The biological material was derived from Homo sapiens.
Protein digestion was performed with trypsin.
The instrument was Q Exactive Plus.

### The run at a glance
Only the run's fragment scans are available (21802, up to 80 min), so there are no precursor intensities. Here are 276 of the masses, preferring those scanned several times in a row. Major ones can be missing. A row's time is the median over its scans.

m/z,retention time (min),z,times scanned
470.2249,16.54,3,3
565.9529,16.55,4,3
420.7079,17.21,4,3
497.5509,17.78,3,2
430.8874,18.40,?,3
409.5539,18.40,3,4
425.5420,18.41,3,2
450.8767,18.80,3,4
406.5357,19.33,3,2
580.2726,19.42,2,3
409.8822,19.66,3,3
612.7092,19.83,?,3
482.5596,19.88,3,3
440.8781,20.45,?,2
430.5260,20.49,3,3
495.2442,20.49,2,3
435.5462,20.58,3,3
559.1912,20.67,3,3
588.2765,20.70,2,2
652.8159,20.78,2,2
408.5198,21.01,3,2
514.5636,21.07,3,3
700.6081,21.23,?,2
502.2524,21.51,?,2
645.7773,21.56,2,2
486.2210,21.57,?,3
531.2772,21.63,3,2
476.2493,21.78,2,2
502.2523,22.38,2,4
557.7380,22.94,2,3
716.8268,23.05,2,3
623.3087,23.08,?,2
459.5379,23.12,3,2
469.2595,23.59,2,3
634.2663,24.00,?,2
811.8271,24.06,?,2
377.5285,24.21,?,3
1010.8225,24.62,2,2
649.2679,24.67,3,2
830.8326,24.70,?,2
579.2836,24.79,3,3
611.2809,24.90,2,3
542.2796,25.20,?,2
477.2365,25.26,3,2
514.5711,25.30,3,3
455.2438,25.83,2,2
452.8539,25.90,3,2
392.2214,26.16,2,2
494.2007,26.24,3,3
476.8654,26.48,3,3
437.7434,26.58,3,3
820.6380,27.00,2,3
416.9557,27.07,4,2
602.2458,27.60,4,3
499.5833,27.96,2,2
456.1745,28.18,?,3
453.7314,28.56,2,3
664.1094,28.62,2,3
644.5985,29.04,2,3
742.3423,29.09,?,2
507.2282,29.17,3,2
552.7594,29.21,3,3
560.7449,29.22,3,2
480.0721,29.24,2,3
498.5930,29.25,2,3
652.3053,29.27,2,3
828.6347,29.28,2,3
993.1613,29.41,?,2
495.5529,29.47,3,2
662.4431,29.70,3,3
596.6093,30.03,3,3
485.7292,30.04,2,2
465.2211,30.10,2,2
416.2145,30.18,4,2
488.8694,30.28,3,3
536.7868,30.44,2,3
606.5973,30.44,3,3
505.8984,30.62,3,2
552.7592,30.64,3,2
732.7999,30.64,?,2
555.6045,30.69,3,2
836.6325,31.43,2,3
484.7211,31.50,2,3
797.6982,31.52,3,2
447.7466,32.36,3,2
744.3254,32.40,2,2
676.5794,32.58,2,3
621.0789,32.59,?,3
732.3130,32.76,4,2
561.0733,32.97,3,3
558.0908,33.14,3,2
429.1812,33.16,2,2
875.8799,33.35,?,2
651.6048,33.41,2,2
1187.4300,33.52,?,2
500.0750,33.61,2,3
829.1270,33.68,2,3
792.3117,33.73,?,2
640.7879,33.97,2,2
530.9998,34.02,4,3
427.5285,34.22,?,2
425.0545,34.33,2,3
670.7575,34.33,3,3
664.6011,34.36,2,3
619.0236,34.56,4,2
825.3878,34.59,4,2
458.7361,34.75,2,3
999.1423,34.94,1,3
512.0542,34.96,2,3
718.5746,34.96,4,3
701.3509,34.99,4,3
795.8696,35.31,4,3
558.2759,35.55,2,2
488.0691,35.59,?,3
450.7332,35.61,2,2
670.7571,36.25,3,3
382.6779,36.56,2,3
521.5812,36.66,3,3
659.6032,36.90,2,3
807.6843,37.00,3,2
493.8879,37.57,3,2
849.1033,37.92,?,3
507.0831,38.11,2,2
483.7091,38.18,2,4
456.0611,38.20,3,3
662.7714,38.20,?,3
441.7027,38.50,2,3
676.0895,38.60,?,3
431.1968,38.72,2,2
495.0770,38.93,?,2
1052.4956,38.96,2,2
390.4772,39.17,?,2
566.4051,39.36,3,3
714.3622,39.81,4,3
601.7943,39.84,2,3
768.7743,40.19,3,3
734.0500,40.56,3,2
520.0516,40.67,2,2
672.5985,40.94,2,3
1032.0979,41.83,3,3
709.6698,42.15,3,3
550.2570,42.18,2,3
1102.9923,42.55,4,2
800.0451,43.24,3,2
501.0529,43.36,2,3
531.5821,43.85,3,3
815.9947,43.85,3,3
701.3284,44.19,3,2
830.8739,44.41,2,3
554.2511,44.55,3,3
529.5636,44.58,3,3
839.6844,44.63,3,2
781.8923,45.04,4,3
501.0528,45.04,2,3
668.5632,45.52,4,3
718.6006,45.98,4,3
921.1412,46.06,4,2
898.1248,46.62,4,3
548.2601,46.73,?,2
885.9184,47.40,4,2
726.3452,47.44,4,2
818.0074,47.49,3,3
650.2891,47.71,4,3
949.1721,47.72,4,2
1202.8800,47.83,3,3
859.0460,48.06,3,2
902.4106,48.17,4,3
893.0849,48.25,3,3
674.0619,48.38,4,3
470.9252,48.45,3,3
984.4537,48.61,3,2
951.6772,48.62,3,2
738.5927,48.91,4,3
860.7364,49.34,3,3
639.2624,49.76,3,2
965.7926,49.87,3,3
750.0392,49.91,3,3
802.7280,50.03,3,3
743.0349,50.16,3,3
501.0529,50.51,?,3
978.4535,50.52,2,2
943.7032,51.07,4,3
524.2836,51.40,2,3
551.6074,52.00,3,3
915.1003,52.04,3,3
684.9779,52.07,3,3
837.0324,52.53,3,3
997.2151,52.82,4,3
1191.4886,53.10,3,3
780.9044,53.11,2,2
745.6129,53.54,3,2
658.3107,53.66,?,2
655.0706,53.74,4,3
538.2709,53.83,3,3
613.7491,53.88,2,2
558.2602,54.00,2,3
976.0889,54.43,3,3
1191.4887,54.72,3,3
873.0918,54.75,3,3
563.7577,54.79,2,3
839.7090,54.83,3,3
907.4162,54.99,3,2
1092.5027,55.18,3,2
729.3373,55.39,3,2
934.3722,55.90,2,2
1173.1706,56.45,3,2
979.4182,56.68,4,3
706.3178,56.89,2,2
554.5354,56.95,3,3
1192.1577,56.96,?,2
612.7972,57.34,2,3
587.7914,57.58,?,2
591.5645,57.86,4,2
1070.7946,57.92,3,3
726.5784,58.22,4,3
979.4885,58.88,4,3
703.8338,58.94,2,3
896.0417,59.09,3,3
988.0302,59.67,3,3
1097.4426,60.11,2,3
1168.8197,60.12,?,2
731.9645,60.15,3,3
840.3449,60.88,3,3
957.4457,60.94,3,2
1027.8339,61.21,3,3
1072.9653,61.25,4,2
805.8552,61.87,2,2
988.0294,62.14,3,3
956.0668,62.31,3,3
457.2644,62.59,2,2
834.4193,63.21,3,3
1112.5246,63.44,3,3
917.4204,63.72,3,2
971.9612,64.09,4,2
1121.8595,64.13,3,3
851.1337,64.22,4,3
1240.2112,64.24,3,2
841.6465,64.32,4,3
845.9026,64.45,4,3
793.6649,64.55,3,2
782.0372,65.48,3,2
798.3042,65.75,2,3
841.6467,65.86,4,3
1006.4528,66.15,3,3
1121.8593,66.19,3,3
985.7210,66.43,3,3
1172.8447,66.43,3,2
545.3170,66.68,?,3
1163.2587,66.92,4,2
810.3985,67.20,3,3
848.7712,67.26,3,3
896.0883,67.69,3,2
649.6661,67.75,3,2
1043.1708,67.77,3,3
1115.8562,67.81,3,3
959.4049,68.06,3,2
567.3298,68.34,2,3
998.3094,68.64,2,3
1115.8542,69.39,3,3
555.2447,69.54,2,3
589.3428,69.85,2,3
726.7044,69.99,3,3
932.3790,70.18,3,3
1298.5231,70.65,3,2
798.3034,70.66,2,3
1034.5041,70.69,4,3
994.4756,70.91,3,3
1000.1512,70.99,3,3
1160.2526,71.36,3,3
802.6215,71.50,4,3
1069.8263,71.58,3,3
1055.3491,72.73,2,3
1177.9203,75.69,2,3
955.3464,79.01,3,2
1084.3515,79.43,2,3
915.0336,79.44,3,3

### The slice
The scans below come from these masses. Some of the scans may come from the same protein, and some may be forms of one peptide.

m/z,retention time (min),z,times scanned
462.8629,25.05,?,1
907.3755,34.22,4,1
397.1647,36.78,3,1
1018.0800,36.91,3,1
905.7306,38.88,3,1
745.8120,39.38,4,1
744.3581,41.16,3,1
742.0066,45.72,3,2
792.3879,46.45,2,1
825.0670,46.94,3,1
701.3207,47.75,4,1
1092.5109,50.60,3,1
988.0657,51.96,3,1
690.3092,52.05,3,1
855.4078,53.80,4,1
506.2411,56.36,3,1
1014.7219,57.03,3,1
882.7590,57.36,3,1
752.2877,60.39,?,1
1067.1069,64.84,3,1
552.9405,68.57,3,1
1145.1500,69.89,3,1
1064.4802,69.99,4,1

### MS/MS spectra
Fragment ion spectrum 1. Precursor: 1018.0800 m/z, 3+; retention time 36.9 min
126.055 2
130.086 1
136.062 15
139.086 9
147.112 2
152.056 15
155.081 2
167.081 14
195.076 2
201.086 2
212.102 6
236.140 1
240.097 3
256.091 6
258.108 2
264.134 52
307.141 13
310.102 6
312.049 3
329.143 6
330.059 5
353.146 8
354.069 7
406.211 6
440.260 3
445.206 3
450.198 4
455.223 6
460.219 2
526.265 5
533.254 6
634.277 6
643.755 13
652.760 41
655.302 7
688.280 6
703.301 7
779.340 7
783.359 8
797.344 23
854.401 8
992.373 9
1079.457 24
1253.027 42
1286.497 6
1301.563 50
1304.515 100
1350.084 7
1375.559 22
Peaks accounted for:
- y1 +K, 147.112
- y2 +C(+57.02), 307.141
- y3 +V, 406.211
- y5 +C(+57.02)H, 703.301
- y10, 1304.515
- y10^2, 652.760
- y11 +A, 1375.559
- y11^2, 688.280
- y18^2, 1079.457
- y21^2 +PSY, 1253.027
- y22^2 +P, 1301.563
- y23^2 +P, 1350.084
- b3 +ADS(+79.97), 354.069
- b9, 992.373
- y1-NH3, 130.086
- y10-H2O, 1286.497
- y10-H2O^2, 643.755
- b3-H3PO4, 256.091
- b4-H3PO4, 353.146
- b5-H3PO4, 450.198
- b7-H3PO4, 634.277
- b8-H3PO4, 797.344
- internal AE, 201.086
- internal PN, 212.102
- internal EQ-H2O, 240.097
- internal EQ, 258.108
- internal QAE, 329.143
- internal PPSY, 445.206
- internal PTQQ, 455.223
- internal PTQQAE, 655.302
Proposed peptides: {"ADS(+79.97)PPPSYPTQQAEQAPNTC(+57.02)EC(+57.02)HVC(+57.02)K": "90%"}

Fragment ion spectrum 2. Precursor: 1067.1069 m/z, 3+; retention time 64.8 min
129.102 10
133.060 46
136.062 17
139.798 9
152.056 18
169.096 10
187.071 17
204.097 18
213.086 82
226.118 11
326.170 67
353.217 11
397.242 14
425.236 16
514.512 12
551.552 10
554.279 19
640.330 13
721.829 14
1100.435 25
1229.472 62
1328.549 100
Peaks accounted for:
- y1 +N, 133.060
- y2 +A, 204.097
- b2 +AP, 169.096
- b4 +LA, 353.217
- b7 +TGE, 640.330
- b11, 1100.435
- b12 +E, 1229.472
- b13 +V, 1328.549
- y2-NH3, 187.071
- internal PD, 213.086
- internal EVP, 326.170
- internal VPDL, 425.236
- internal PDLVE, 554.279
Proposed peptides: {"APLATGEDDDDEVPDLVENFDEAS(+79.97)KNEAN": "90%"}

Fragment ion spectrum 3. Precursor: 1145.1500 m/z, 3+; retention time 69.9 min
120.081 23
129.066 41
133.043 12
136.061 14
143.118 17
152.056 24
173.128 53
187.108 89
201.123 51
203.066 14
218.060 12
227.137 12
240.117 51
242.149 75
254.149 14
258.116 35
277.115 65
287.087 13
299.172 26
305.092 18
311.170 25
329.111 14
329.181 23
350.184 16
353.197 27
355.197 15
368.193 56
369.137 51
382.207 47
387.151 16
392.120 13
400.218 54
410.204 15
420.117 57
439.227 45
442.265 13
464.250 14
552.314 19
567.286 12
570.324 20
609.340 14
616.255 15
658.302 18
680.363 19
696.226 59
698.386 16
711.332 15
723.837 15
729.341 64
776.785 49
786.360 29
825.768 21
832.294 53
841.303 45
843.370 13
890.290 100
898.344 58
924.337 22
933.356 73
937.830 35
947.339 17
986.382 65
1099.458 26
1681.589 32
Peaks accounted for:
- y2 +AP, 187.108
- b2 +DS, 203.066
- b4 +GC(+57.02), 420.117
- b6 +FE, 696.226
- b15^2, 825.768
- b16^2 +E, 890.290
- b15-H3PO4^2, 776.785
- b16-H3PO4, 1681.589
- b16-H3PO4^2, 841.303
- b17-H2O^2, 937.830
- b18-H3PO4^2, 933.356
- a4, 392.120
- internal LAG, 242.149
- internal LQG, 299.172
- internal SGC(+57.02), 305.092
- internal SLAG, 329.181
- internal EEQ-H2O, 369.137
- internal EEQ, 387.151
- immonium F, 120.081
- immonium C(cam), 133.043
Proposed peptides: {"DSGC(+57.02)FEGS(+79.97)ESGRDDAELAGTEEQLQGLSLAGAP": "35%", "DSGC(+57.02)FEGSES(+79.97)GRDDAELAGTEEQLQGLSLAGAP": "20%"}

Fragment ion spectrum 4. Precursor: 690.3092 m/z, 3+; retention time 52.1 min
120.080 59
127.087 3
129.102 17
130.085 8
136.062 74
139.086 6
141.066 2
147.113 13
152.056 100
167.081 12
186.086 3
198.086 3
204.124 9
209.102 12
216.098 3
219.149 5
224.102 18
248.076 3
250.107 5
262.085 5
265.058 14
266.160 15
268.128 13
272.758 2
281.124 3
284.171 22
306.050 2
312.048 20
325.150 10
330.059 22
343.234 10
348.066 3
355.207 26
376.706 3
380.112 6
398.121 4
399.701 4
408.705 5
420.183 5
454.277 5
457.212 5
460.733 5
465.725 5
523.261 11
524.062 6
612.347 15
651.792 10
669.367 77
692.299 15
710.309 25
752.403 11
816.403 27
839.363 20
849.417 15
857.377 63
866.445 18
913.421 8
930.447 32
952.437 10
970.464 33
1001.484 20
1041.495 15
Peaks accounted for:
- y1 +K, 147.113
- y2 +H, 284.171
- y3 +A, 355.207
- y4 +V, 454.277
- y6 +GT, 612.347
- y7 +G, 669.367
- y8 +M(+15.99), 816.403
- y8^2, 408.705
- y9 +N, 930.447
- y9^2, 465.725
- y10 +A, 1001.484
- b2 +S(+79.97)P, 265.058
- y1-H2O, 129.102
- y1-NH3, 130.085
- y2-H2O, 266.160
- y8-CH4SO, 752.403
- y8-CH4SO^2, 376.706
- y8-H2O^2, 399.701
- y9-CH4SO, 866.445
- y9-NH3, 913.421
- y9-NH3^2, 457.212
- b2-H3PO4, 167.081
- b3-H3PO4, 268.128
- b4-H3PO4, 325.150
- b8-H3PO4, 710.309
- b9-H3PO4, 857.377
- b10-H3PO4, 970.464
- b11-H3PO4, 1041.495
- internal AN, 186.086
- internal GGT-H2O, 198.086
- internal AH, 209.102
- internal GGT, 216.098
- internal NM(+15.99), 262.085
- immonium F, 120.080
Proposed peptides: {"S(+79.97)PTGPSNSFLANM(+15.99)GGTVAHK": "98%"}

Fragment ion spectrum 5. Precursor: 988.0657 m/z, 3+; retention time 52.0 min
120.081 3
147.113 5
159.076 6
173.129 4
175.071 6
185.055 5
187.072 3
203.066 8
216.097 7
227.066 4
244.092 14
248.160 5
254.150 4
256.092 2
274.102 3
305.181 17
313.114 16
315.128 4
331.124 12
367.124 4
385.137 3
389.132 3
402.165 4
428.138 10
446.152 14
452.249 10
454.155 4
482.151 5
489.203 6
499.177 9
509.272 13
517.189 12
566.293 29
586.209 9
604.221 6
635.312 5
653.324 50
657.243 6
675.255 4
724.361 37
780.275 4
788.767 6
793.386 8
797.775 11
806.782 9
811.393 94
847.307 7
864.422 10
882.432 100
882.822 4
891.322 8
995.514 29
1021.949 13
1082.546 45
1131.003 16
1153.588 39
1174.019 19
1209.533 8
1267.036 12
Peaks accounted for:
- y1 +K, 147.113
- y2 +T, 248.160
- y3 +G, 305.181
- y4 +F, 452.249
- y5 +G, 509.272
- y6 +G, 566.293
- y7 +S, 653.324
- y8 +A, 724.361
- y9 +S, 811.393
- y10 +A, 882.432
- y11 +L, 995.514
- y12 +S, 1082.546
- y13 +A, 1153.588
- b2 +DS, 203.066
- b3 +Q, 331.124
- b4 +D, 446.152
- b5 +A, 517.189
- b6 +S, 604.221
- b7 +A, 675.255
- y7-H2O, 635.312
- y9-H2O, 793.386
- y10-H2O, 864.422
- y23-H3PO4^2, 1131.003
- b2-H2O, 185.055
- b3-H2O, 313.114
- b4-H2O, 428.138
- b5-H2O, 499.177
- b6-H2O, 586.209
- b7-H2O, 657.243
- b15-H3PO4^2, 806.782
- a2, 175.071
- internal AS, 159.076
- internal DA, 187.072
- internal SQ, 216.097
- internal QD, 244.092
- internal DAS-H2O, 256.092
- internal DAS, 274.102
- internal QDA, 315.128
- internal SQDA, 402.165
- immonium F, 120.081
Proposed peptides: {"DSQDASAEQS(+79.97)DHDDEVASLASASGGFGTK": "99%"}

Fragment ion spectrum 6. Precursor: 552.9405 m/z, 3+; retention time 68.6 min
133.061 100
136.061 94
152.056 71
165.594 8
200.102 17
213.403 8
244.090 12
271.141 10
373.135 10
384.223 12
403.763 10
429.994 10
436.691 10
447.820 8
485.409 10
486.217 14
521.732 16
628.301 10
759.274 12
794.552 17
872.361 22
Peaks accounted for:
- y1 +N, 133.061
- b2 +NE, 244.090
- b3 +E, 373.135
- b7, 759.274
- b8 +L, 872.361
- internal AQA, 271.141
- internal ALAQ, 384.223
Proposed peptides: {"NEEDAAELVALAQAVN": "90%"}

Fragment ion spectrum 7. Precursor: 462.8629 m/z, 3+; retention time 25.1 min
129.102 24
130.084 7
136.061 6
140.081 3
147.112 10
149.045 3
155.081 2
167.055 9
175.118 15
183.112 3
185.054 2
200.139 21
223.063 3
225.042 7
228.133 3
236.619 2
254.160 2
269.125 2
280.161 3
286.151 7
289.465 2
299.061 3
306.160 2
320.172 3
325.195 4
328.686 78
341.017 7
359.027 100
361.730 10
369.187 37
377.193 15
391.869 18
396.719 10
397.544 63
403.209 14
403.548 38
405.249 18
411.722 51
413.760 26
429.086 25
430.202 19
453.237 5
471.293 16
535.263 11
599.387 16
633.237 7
Peaks accounted for:
- y1 +R, 175.118
- y2 +M, 306.160
- y3 +P, 403.209
- y4^2 +R, 280.161
- y5^2 +P, 328.686
- b2 +RE, 286.151
- y5-NH3^2, 320.172
- y7-H3PO4^2, 411.722
- b2-NH3, 269.125
- b3-H3PO4, 369.187
- b5-H3PO4, 633.237
- precursor-H3PO4^3, 430.202
Proposed peptides: {"RET(+79.97)PS(+79.97)PRPMR": "99%"}

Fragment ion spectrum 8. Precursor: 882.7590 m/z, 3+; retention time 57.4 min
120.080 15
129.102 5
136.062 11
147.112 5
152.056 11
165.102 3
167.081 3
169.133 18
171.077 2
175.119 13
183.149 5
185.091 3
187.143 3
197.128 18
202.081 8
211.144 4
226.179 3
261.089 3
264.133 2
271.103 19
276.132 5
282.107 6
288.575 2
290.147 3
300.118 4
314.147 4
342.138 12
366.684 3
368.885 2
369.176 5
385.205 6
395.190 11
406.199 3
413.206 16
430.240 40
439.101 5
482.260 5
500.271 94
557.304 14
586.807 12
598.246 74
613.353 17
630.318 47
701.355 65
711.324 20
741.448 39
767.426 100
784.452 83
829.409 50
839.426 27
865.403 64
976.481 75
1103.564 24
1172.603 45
Peaks accounted for: nothing assigned
Proposed peptides: unidentified

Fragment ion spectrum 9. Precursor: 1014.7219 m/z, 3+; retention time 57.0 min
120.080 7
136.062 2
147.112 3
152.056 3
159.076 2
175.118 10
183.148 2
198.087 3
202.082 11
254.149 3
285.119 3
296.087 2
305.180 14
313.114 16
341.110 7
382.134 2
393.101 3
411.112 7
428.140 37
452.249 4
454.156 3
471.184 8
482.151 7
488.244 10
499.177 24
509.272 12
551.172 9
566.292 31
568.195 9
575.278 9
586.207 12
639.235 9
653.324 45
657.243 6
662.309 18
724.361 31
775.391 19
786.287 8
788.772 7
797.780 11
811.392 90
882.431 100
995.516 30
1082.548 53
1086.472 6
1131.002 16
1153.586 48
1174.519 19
Compared with scan 5, this peptide measures about 79.97 Da heavier. Recurring here: scan 5's y6, y7, y8, y9, y10, y11, y12 and y13.
Peaks accounted for:
- y1 +K, 147.112
- y3 +GT, 305.180
- y4 +F, 452.249
- y5 +G, 509.272
- y6 +G, 566.292
- y7 +S, 653.324
- y8 +A, 724.361
- y9 +S, 811.392
- y10 +A, 882.431
- y11 +L, 995.516
- y12 +S, 1082.548
- y13 +A, 1153.586
- y23-H3PO4^2, 1131.002
- y24-H3PO4^2, 1174.519
- b3-H3PO4, 313.114
- b4-H3PO4, 428.140
- b5-H3PO4, 499.177
- b6-H3PO4, 586.207
- b7-H3PO4, 657.243
- b8-H3PO4, 786.287
- internal AS, 159.076
- internal SGG, 202.082
- immonium F, 120.080
Proposed peptides: {"DS(+79.97)QDASAEQS(+79.97)DHDDEVASLASASGGFGTK": "98%"}

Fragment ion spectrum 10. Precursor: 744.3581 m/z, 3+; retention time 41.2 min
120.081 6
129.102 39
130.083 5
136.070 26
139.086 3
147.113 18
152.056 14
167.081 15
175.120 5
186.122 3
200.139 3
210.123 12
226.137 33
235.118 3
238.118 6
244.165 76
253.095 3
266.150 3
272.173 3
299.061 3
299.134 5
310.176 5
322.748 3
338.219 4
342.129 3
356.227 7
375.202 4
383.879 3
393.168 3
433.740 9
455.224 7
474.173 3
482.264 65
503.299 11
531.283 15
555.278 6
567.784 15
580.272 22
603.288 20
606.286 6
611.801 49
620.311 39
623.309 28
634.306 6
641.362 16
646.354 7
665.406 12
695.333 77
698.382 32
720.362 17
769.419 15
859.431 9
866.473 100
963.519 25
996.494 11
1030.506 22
Peaks accounted for:
- y1 +K, 147.113
- y2 +P, 244.165
- y6, 641.362
- y7 +G, 698.382
- y8 +A, 769.419
- y9 +P, 866.473
- y9^2, 433.740
- y10 +P, 963.519
- y10^2, 482.264
- b3 +KNL, 356.227
- b4 +F, 503.299
- b7 +NNQ, 859.431
- b9 +GN, 1030.506
- y1-H2O, 129.102
- b3-H2O, 338.219
- b12-H3PO4^2, 634.306
- internal PPA, 266.150
- internal PSN, 299.134
- internal NLF, 375.202
- immonium F, 120.081
Proposed peptides: {"KNLFNNQGNAS(+79.97)PPAGPSNVPK": "99%"}

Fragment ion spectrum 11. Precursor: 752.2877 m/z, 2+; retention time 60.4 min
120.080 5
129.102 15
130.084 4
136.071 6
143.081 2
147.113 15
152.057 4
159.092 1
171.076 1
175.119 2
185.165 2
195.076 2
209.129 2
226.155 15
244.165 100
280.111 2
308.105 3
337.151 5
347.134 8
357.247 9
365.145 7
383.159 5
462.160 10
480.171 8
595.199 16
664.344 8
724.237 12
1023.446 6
Peaks accounted for:
- y1 +K, 147.113
- y2 +P, 244.165
- y3 +I, 357.247
- y5 +C(+57.02)F, 664.344
- y8 +DDE, 1023.446
- y1-H2O, 129.102
- y1-NH3, 130.084
- y2-H2O, 226.155
- b2-H3PO4, 195.076
- b4-H3PO4, 383.159
- internal C(+57.02)F-CO, 280.111
- internal C(+57.02)F, 308.105
- immonium F, 120.080
Proposed peptides: {"(-17.03)-QT(+79.97)STDDEC(+57.02)FIPK": "40%", "(-17.03)-QTS(+79.97)TDDEC(+57.02)FIPK": "30%", "(-17.03)-QTST(+79.97)DDEC(+57.02)FIPK": "20%"}

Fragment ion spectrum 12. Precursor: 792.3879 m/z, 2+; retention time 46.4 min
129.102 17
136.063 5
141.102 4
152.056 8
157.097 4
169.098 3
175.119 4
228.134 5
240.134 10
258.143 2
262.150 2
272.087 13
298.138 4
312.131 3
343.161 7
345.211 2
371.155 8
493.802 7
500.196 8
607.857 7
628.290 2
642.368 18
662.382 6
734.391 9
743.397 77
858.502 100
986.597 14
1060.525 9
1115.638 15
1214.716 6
Peaks accounted for: nothing assigned
Proposed peptides: unidentified

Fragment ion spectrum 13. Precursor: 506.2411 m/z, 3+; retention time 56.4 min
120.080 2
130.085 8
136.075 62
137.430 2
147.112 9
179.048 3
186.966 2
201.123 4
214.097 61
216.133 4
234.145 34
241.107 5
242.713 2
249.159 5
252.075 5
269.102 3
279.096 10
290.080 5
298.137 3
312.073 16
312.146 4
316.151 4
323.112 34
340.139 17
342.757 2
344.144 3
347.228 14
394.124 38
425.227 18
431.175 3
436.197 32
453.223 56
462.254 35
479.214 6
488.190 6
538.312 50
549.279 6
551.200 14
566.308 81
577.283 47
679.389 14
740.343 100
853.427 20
Peaks accounted for: nothing assigned
Proposed peptides: unidentified

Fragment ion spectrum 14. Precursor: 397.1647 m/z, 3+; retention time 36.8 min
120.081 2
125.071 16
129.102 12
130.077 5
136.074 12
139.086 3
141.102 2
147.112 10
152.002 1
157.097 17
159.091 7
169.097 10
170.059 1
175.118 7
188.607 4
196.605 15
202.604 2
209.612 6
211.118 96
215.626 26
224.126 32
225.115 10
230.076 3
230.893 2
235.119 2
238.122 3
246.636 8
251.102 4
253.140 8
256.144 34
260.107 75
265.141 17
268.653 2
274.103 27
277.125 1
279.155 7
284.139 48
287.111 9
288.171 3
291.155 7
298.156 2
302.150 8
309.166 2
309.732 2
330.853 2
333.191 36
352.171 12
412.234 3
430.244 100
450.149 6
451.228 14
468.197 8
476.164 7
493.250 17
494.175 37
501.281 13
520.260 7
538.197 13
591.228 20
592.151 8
Peaks accounted for:
- y1 +K, 147.112
- y2 +W, 333.191
- y3 +P, 430.244
- y3^2, 215.626
- y4 +A, 501.281
- b4, 592.151
- y1-H2O, 129.102
- y3-H2O, 412.234
- y5-NH3^2, 291.155
- b4-H3PO4, 494.175
- b5-H3PO4, 591.228
- immonium W, 159.091
Proposed peptides: {"S(+79.97)RTS(+79.97)PAPWK": "50%", "SRT(+79.97)S(+79.97)PAPWK": "35%", "S(+79.97)RT(+79.97)SPAPWK": "10%"}

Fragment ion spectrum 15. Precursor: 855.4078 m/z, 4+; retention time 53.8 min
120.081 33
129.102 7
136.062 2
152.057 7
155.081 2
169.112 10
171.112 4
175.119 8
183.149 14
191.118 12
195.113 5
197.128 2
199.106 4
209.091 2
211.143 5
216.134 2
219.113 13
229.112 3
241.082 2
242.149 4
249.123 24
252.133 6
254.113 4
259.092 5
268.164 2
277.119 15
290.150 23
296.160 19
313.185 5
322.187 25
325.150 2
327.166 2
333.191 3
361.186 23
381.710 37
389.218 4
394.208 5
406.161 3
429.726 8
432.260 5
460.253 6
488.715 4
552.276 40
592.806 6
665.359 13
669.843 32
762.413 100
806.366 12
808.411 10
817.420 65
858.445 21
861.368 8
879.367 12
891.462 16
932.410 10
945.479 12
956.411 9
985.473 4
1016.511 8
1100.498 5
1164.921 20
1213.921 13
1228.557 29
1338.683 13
Peaks accounted for:
- y1 +R, 175.119
- y2 +F, 322.187
- b2 +AF, 219.113
- b3 +A, 290.150
- b4 +A, 361.186
- b5 +V, 460.253
- y7-H3PO4, 858.445
- y7-H3PO4^2, 429.726
- y8-H3PO4, 945.479
- y9-H3PO4, 1016.511
- y11-H3PO4^2, 592.806
- y13-H3PO4, 1338.683
- y13-H3PO4^2, 669.843
- y16-H3PO4^2, 817.420
- a2, 191.118
- a4, 333.191
- a5, 432.260
- internal AAV, 242.149
- internal PGP, 252.133
- internal AVP, 268.164
- internal PPT, 296.160
- internal PAAS, 327.166
- internal FAAV, 389.218
- internal PAQP, 394.208
- immonium F, 120.081
Proposed peptides: {"AFAAVPTSHPPEDAPAQPPTPGPAASPEQLS(+79.97)FR": "90%"}

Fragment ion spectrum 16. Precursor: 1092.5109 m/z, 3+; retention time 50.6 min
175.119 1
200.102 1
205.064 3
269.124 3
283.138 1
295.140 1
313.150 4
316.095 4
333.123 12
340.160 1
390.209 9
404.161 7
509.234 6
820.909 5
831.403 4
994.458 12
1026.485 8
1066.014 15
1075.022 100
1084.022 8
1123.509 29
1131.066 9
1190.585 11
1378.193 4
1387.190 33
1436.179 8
Peaks accounted for:
- y1 +R, 175.119
- y3 +QS, 390.209
- y9, 994.458
- y11 +PV, 1190.585
- b2 +M(+15.99)G, 205.064
- b3 +Q, 333.123
- b4 +A, 404.161
- y15-H3PO4^2, 820.909
- y20-H3PO4^2, 1075.022
- b3-CH4SO, 269.124
- b3-NH3, 316.095
- b4-CH4SO, 340.160
- internal QA, 200.102
- internal PSQ-H2O, 295.140
- internal PSQ, 313.150
- internal PPAQD, 509.234
Proposed peptides: {"M(+15.99)GQAPSQSLLPPAQDQPRS(+79.97)PVPSAFSDQSR": "90%"}

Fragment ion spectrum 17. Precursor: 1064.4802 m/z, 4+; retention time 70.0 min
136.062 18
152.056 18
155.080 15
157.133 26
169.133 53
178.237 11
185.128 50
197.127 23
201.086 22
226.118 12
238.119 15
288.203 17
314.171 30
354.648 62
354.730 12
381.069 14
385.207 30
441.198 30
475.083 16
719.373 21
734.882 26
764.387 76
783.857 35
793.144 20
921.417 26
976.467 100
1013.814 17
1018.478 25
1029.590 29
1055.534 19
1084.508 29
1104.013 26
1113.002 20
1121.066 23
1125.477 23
Peaks accounted for:
- y2 +LR, 288.203
- y6, 764.387
- y8 +PD, 976.467
- y13^2, 783.857
- y16^2 +STS, 921.417
- y19^2 +PQT, 1084.508
- y20^2 +G, 1113.002
- b2 +LA, 185.128
- b3 +E, 314.171
- b4 +A, 385.207
- y9-H2O, 1125.477
- y13-H3PO4^2, 734.882
- y20-H2O^2, 1104.013
- b8-H3PO4, 719.373
- a2, 157.133
- internal GP, 155.080
- internal PV-CO, 169.133
- internal PV, 197.127
- internal AE, 201.086
- internal PQ, 226.118
- internal PVED, 441.198
Proposed peptides: {"LAEAPS(+79.97)PAPTPS(+79.97)PTPVEDLGPQTSTSPGRLS(+79.97)PDFAEELR": "30%", "LAEAPS(+79.97)PAPTPSPT(+79.97)PVEDLGPQTSTSPGRLS(+79.97)PDFAEELR": "15%", "LAEAPS(+79.97)PAPT(+79.97)PSPTPVEDLGPQTSTSPGRLS(+79.97)PDFAEELR": "15%", "LAEAPSPAPTPS(+79.97)PT(+79.97)PVEDLGPQTSTSPGRLS(+79.97)PDFAEELR": "5%"}

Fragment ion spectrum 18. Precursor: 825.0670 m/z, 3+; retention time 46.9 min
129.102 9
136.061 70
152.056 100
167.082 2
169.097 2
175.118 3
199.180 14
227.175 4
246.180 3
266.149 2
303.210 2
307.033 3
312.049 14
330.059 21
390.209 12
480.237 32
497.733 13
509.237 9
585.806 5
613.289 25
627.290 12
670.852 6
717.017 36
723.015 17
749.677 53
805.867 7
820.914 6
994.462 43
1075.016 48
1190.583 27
Relative to scan 16, this peptide measures about 802.33 Da lighter. Shared peaks include scan 16's y1, y3, y9 and y11.
Peaks accounted for:
- y1 +R, 175.118
- y3 +QS, 390.209
- y9, 994.462
- y9^2, 497.733
- y11 +PV, 1190.583
- y14^2 +PRS(+79.97), 805.867
- y20^3, 749.677
- b2 +LL, 227.175
- y15-H3PO4^2, 820.914
- y20-H3PO4^2, 1075.016
- a2, 199.180
- internal PPA, 266.149
- internal PPAQD, 509.237
Proposed peptides: {"LLPPAQDQPRS(+79.97)PVPSAFSDQSR": "90%"}

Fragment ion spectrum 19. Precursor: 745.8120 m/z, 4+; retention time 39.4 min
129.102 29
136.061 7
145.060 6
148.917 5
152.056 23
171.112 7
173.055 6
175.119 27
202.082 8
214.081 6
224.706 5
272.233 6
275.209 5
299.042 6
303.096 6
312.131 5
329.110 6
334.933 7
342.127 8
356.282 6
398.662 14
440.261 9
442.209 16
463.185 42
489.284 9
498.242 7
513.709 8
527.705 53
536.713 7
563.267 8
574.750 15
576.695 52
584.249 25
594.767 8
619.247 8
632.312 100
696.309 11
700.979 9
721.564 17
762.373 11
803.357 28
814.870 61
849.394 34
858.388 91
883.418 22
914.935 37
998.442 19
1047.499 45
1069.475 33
Peaks accounted for:
- y1 +R, 175.119
- y5, 632.312
- y7 +HN, 883.418
- y7^2, 442.209
- y8 +D, 998.442
- y9 +A, 1069.475
- y15^2, 814.870
- y16^2 +S, 858.388
- y17^2 +L, 914.935
- y19^3 +EE, 696.309
- b2 +DG, 173.055
- b10^2, 576.695
- y16-H2O^2, 849.394
- b4-H3PO4, 329.110
- b8-H3PO4^2, 398.662
- b9-H3PO4^2, 463.185
- b10-H3PO4^2, 527.705
- b11-H3PO4^2, 584.249
- a2, 145.060
Proposed peptides: {"DGS(+79.97)SKSDHEELSGSSTNLADHNPSSWR": "40%", "DGSS(+79.97)KSDHEELSGSSTNLADHNPSSWR": "30%", "DGSSKS(+79.97)DHEELSGSSTNLADHNPSSWR": "20%"}

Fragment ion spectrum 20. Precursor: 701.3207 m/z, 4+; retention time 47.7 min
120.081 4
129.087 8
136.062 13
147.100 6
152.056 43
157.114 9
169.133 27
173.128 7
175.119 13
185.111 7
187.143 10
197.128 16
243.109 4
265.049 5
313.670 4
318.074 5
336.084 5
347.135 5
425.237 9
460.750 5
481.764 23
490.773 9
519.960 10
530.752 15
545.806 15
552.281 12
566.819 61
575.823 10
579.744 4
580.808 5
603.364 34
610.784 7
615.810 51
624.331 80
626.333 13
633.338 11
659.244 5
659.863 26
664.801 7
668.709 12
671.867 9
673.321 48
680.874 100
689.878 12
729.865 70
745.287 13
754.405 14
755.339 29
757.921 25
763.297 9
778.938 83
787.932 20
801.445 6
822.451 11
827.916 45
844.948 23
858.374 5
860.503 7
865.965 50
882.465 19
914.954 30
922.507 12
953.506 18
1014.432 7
Peaks accounted for:
- y1 +R, 175.119
- y8^2, 579.744
- y10^2 +AV, 664.801
- b4, 347.135
- b8, 763.297
- y5-H3PO4, 626.333
- y5-H3PO4^2, 313.670
- y8-H3PO4^2, 530.752
- y10-H3PO4^2, 615.810
- y11-H3PO4^2, 673.321
- y12-H3PO4^2, 729.865
- y14-H3PO4^2, 827.916
- y16-H3PO4^2, 914.954
- b7-NH3, 659.244
- b8-H2O, 745.287
- b9-H2O, 858.374
- internal PVLD, 425.237
Proposed peptides: {"AGMSSNQSISSPVLDAVPRT(+79.97)PS(+79.97)RER": "90%"}

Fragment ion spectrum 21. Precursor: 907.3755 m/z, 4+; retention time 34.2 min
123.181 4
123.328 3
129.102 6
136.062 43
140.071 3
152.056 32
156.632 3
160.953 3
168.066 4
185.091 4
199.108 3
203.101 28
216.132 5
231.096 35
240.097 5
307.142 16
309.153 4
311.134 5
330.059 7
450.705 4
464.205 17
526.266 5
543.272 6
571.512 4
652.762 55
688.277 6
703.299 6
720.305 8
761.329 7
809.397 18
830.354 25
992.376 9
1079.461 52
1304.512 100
Compared with scan 1, the neutral mass is about 574.25 Da heavier. Recurring here: scan 1's y2, y5, y10, y10^2, y11^2 and y18^2.
Peaks accounted for:
- y2 +C(+57.02)K, 307.142
- y4 +HV, 543.272
- y5 +C(+57.02), 703.299
- y7 +C(+57.02)E, 992.376
- y10 +PNT, 1304.512
- y10^2, 652.762
- y11^2 +A, 688.277
- y18^2, 1079.461
- b2 +TE, 231.096
- b7, 761.329
- y1-H2O, 129.102
- b8-H3PO4, 830.354
- b9-H3PO4^2, 464.205
- a2, 203.101
- internal PS, 185.091
- internal PT, 199.108
- internal SK, 216.132
Proposed peptides: {"TEESKADS(+79.97)PPPSYPTQQAEQAPNTC(+57.02)EC(+57.02)HVC(+57.02)K": "90%"}

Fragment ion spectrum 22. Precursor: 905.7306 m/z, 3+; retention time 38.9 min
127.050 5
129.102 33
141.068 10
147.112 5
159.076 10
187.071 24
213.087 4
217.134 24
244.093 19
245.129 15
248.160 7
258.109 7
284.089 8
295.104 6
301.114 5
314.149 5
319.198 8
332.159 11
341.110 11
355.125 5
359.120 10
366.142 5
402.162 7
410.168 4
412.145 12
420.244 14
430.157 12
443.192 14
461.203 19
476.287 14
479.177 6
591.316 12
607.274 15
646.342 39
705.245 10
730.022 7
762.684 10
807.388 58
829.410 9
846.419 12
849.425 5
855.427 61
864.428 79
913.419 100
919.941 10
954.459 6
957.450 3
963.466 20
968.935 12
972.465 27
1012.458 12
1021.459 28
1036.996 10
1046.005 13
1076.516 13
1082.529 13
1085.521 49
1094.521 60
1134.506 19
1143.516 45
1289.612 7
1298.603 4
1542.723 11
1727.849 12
Peaks accounted for:
- y1 +K, 147.112
- y2 +T, 248.160
- y3 +A, 319.198
- y4 +T, 420.244
- y6 +PE, 646.342
- y17^2, 913.419
- y19^2 +SE, 1021.459
- y21^2 +PF, 1143.516
- b2 +GE, 187.071
- b3 +G, 244.093
- b4 +D, 359.120
- b5 +A, 430.157
- y1-H2O, 129.102
- y17-H3PO4, 1727.849
- y17-H3PO4^2, 864.428
- y18-H2O^2, 968.935
- y19-H3PO4^2, 972.465
- y19-H2O^2, 1012.458
- y20-H3PO4^2, 1046.005
- y21-H3PO4^2, 1094.521
- y21-H2O^2, 1134.506
- b4-H2O, 341.110
- b5-H2O, 412.145
- a2, 159.076
- a5, 402.162
- internal PF-CO, 217.134
- internal PF, 245.129
- internal PFS-H2O, 314.149
- internal PFS, 332.159
- internal PFSE, 461.203
Proposed peptides: {"GEGDAPFSEPGTTSTQRPSS(+79.97)PETATK": "60%", "GEGDAPFSEPGTTSTQRPS(+79.97)SPETATK": "15%", "GEGDAPFSEPGTTS(+79.97)TQRPSSPETATK": "5%"}

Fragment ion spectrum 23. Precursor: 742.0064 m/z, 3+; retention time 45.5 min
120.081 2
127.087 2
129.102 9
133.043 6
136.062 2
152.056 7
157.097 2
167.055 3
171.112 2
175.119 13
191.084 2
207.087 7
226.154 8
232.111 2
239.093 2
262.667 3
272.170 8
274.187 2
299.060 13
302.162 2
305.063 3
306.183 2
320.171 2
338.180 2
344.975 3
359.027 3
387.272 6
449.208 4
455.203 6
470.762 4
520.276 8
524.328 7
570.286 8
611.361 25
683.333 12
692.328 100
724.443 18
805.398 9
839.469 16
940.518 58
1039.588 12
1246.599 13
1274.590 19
Peaks accounted for:
- y1 +R, 175.119
- y2 +V, 274.187
- y3 +L, 387.272
- y4 +H, 524.328
- y4^2, 262.667
- y5 +S, 611.361
- y5^2, 306.183
- y6 +I, 724.443
- y7 +D, 839.469
- y8 +T, 940.518
- y8^2, 470.762
- y9 +V, 1039.588
- b2 +KP, 226.154
- b6, 570.286
- y12-NH3^2, 692.328
- internal ISH-H2O, 320.171
- internal ISH, 338.180
- immonium C(cam), 133.043
Proposed peptides: {"KPTDGAS(+79.97)SSNC(+57.02)VTDISHLVR": "35%", "KPTDGASS(+79.97)SNC(+57.02)VTDISHLVR": "30%", "KPTDGASSS(+79.97)NC(+57.02)VTDISHLVR": "30%"}

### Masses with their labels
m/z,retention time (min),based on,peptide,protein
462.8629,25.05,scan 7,RET(+79.97)PS(+79.97)PRPMR,SRRM2
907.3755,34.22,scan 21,TEESKADS(+79.97)PPPSYPTQQAEQAPNTC(+57.02)EC(+57.02)HVC(+57.02)K,FAM193A
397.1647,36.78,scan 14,S(+79.97)RTS(+79.97)PAPWK (site uncertain),SRRM2
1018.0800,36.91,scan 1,ADS(+79.97)PPPSYPTQQAEQAPNTC(+57.02)EC(+57.02)HVC(+57.02)K,FAM193A
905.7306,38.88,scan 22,GEGDAPFSEPGTTSTQRPSS(+79.97)PETATK (uncertain),"SRRM2, if the peptide is right"
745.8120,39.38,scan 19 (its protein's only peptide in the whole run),DGS(+79.97)SKSDHEELSGSSTNLADHNPSSWR (site uncertain),MEIS2 (rests on one peptide)
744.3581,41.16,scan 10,KNLFNNQGNAS(+79.97)PPAGPSNVPK,FYB1
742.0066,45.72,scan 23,KPTDGAS(+79.97)SSNC(+57.02)VTDISHLVR (site uncertain),NASP
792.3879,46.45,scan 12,no label,-
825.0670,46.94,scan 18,LLPPAQDQPRS(+79.97)PVPSAFSDQSR,SRRM2
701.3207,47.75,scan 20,AGMSSNQSISSPVLDAVPRT(+79.97)PS(+79.97)RER,SRRM2
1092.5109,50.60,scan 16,M(+15.99)GQAPSQSLLPPAQDQPRS(+79.97)PVPSAFSDQSR,SRRM2
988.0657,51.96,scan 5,DSQDASAEQS(+79.97)DHDDEVASLASASGGFGTK,EDC4
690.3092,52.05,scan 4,S(+79.97)PTGPSNSFLANM(+15.99)GGTVAHK,RBM17
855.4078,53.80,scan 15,AFAAVPTSHPPEDAPAQPPTPGPAASPEQLS(+79.97)FR,SCRIB
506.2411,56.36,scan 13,no label,-
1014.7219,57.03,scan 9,DS(+79.97)QDASAEQS(+79.97)DHDDEVASLASASGGFGTK,EDC4
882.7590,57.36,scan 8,no label,-
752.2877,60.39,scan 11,(-17.03)-QT(+79.97)STDDEC(+57.02)FIPK (site uncertain),CYTIP
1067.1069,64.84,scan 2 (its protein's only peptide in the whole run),APLATGEDDDDEVPDLVENFDEAS(+79.97)KNEAN,BTF3 (rests on one peptide)
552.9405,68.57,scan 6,NEEDAAELVALAQAVN,UBA1
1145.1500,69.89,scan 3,DSGC(+57.02)FEGS(+79.97)ESGRDDAELAGTEEQLQGLSLAGAP (only a guess),"SASH3, if the peptide is right"
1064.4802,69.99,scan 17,LAEAPS(+79.97)PAPTPS(+79.97)PTPVEDLGPQTSTSPGRLS(+79.97)PDFAEELR (only a guess),"a variant or close relative of SCRIB, if the peptide is right"

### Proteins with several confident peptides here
- Scans 1 and 21: 2 peptides of Protein FAM193A (FAM193A, P78312). These scans cover residues 386-416 of its 1265 residues.
- Scans 7, 14, 16, 18 and 20: 5 peptides of Serine/arginine repetitive matrix protein 2 (SRRM2, Q9UQ35). These scans cover residues 1394-1418, 1854-1862, 2431-2460 and 2736-2745 of its 2752 residues. Scan 22 may belong here too.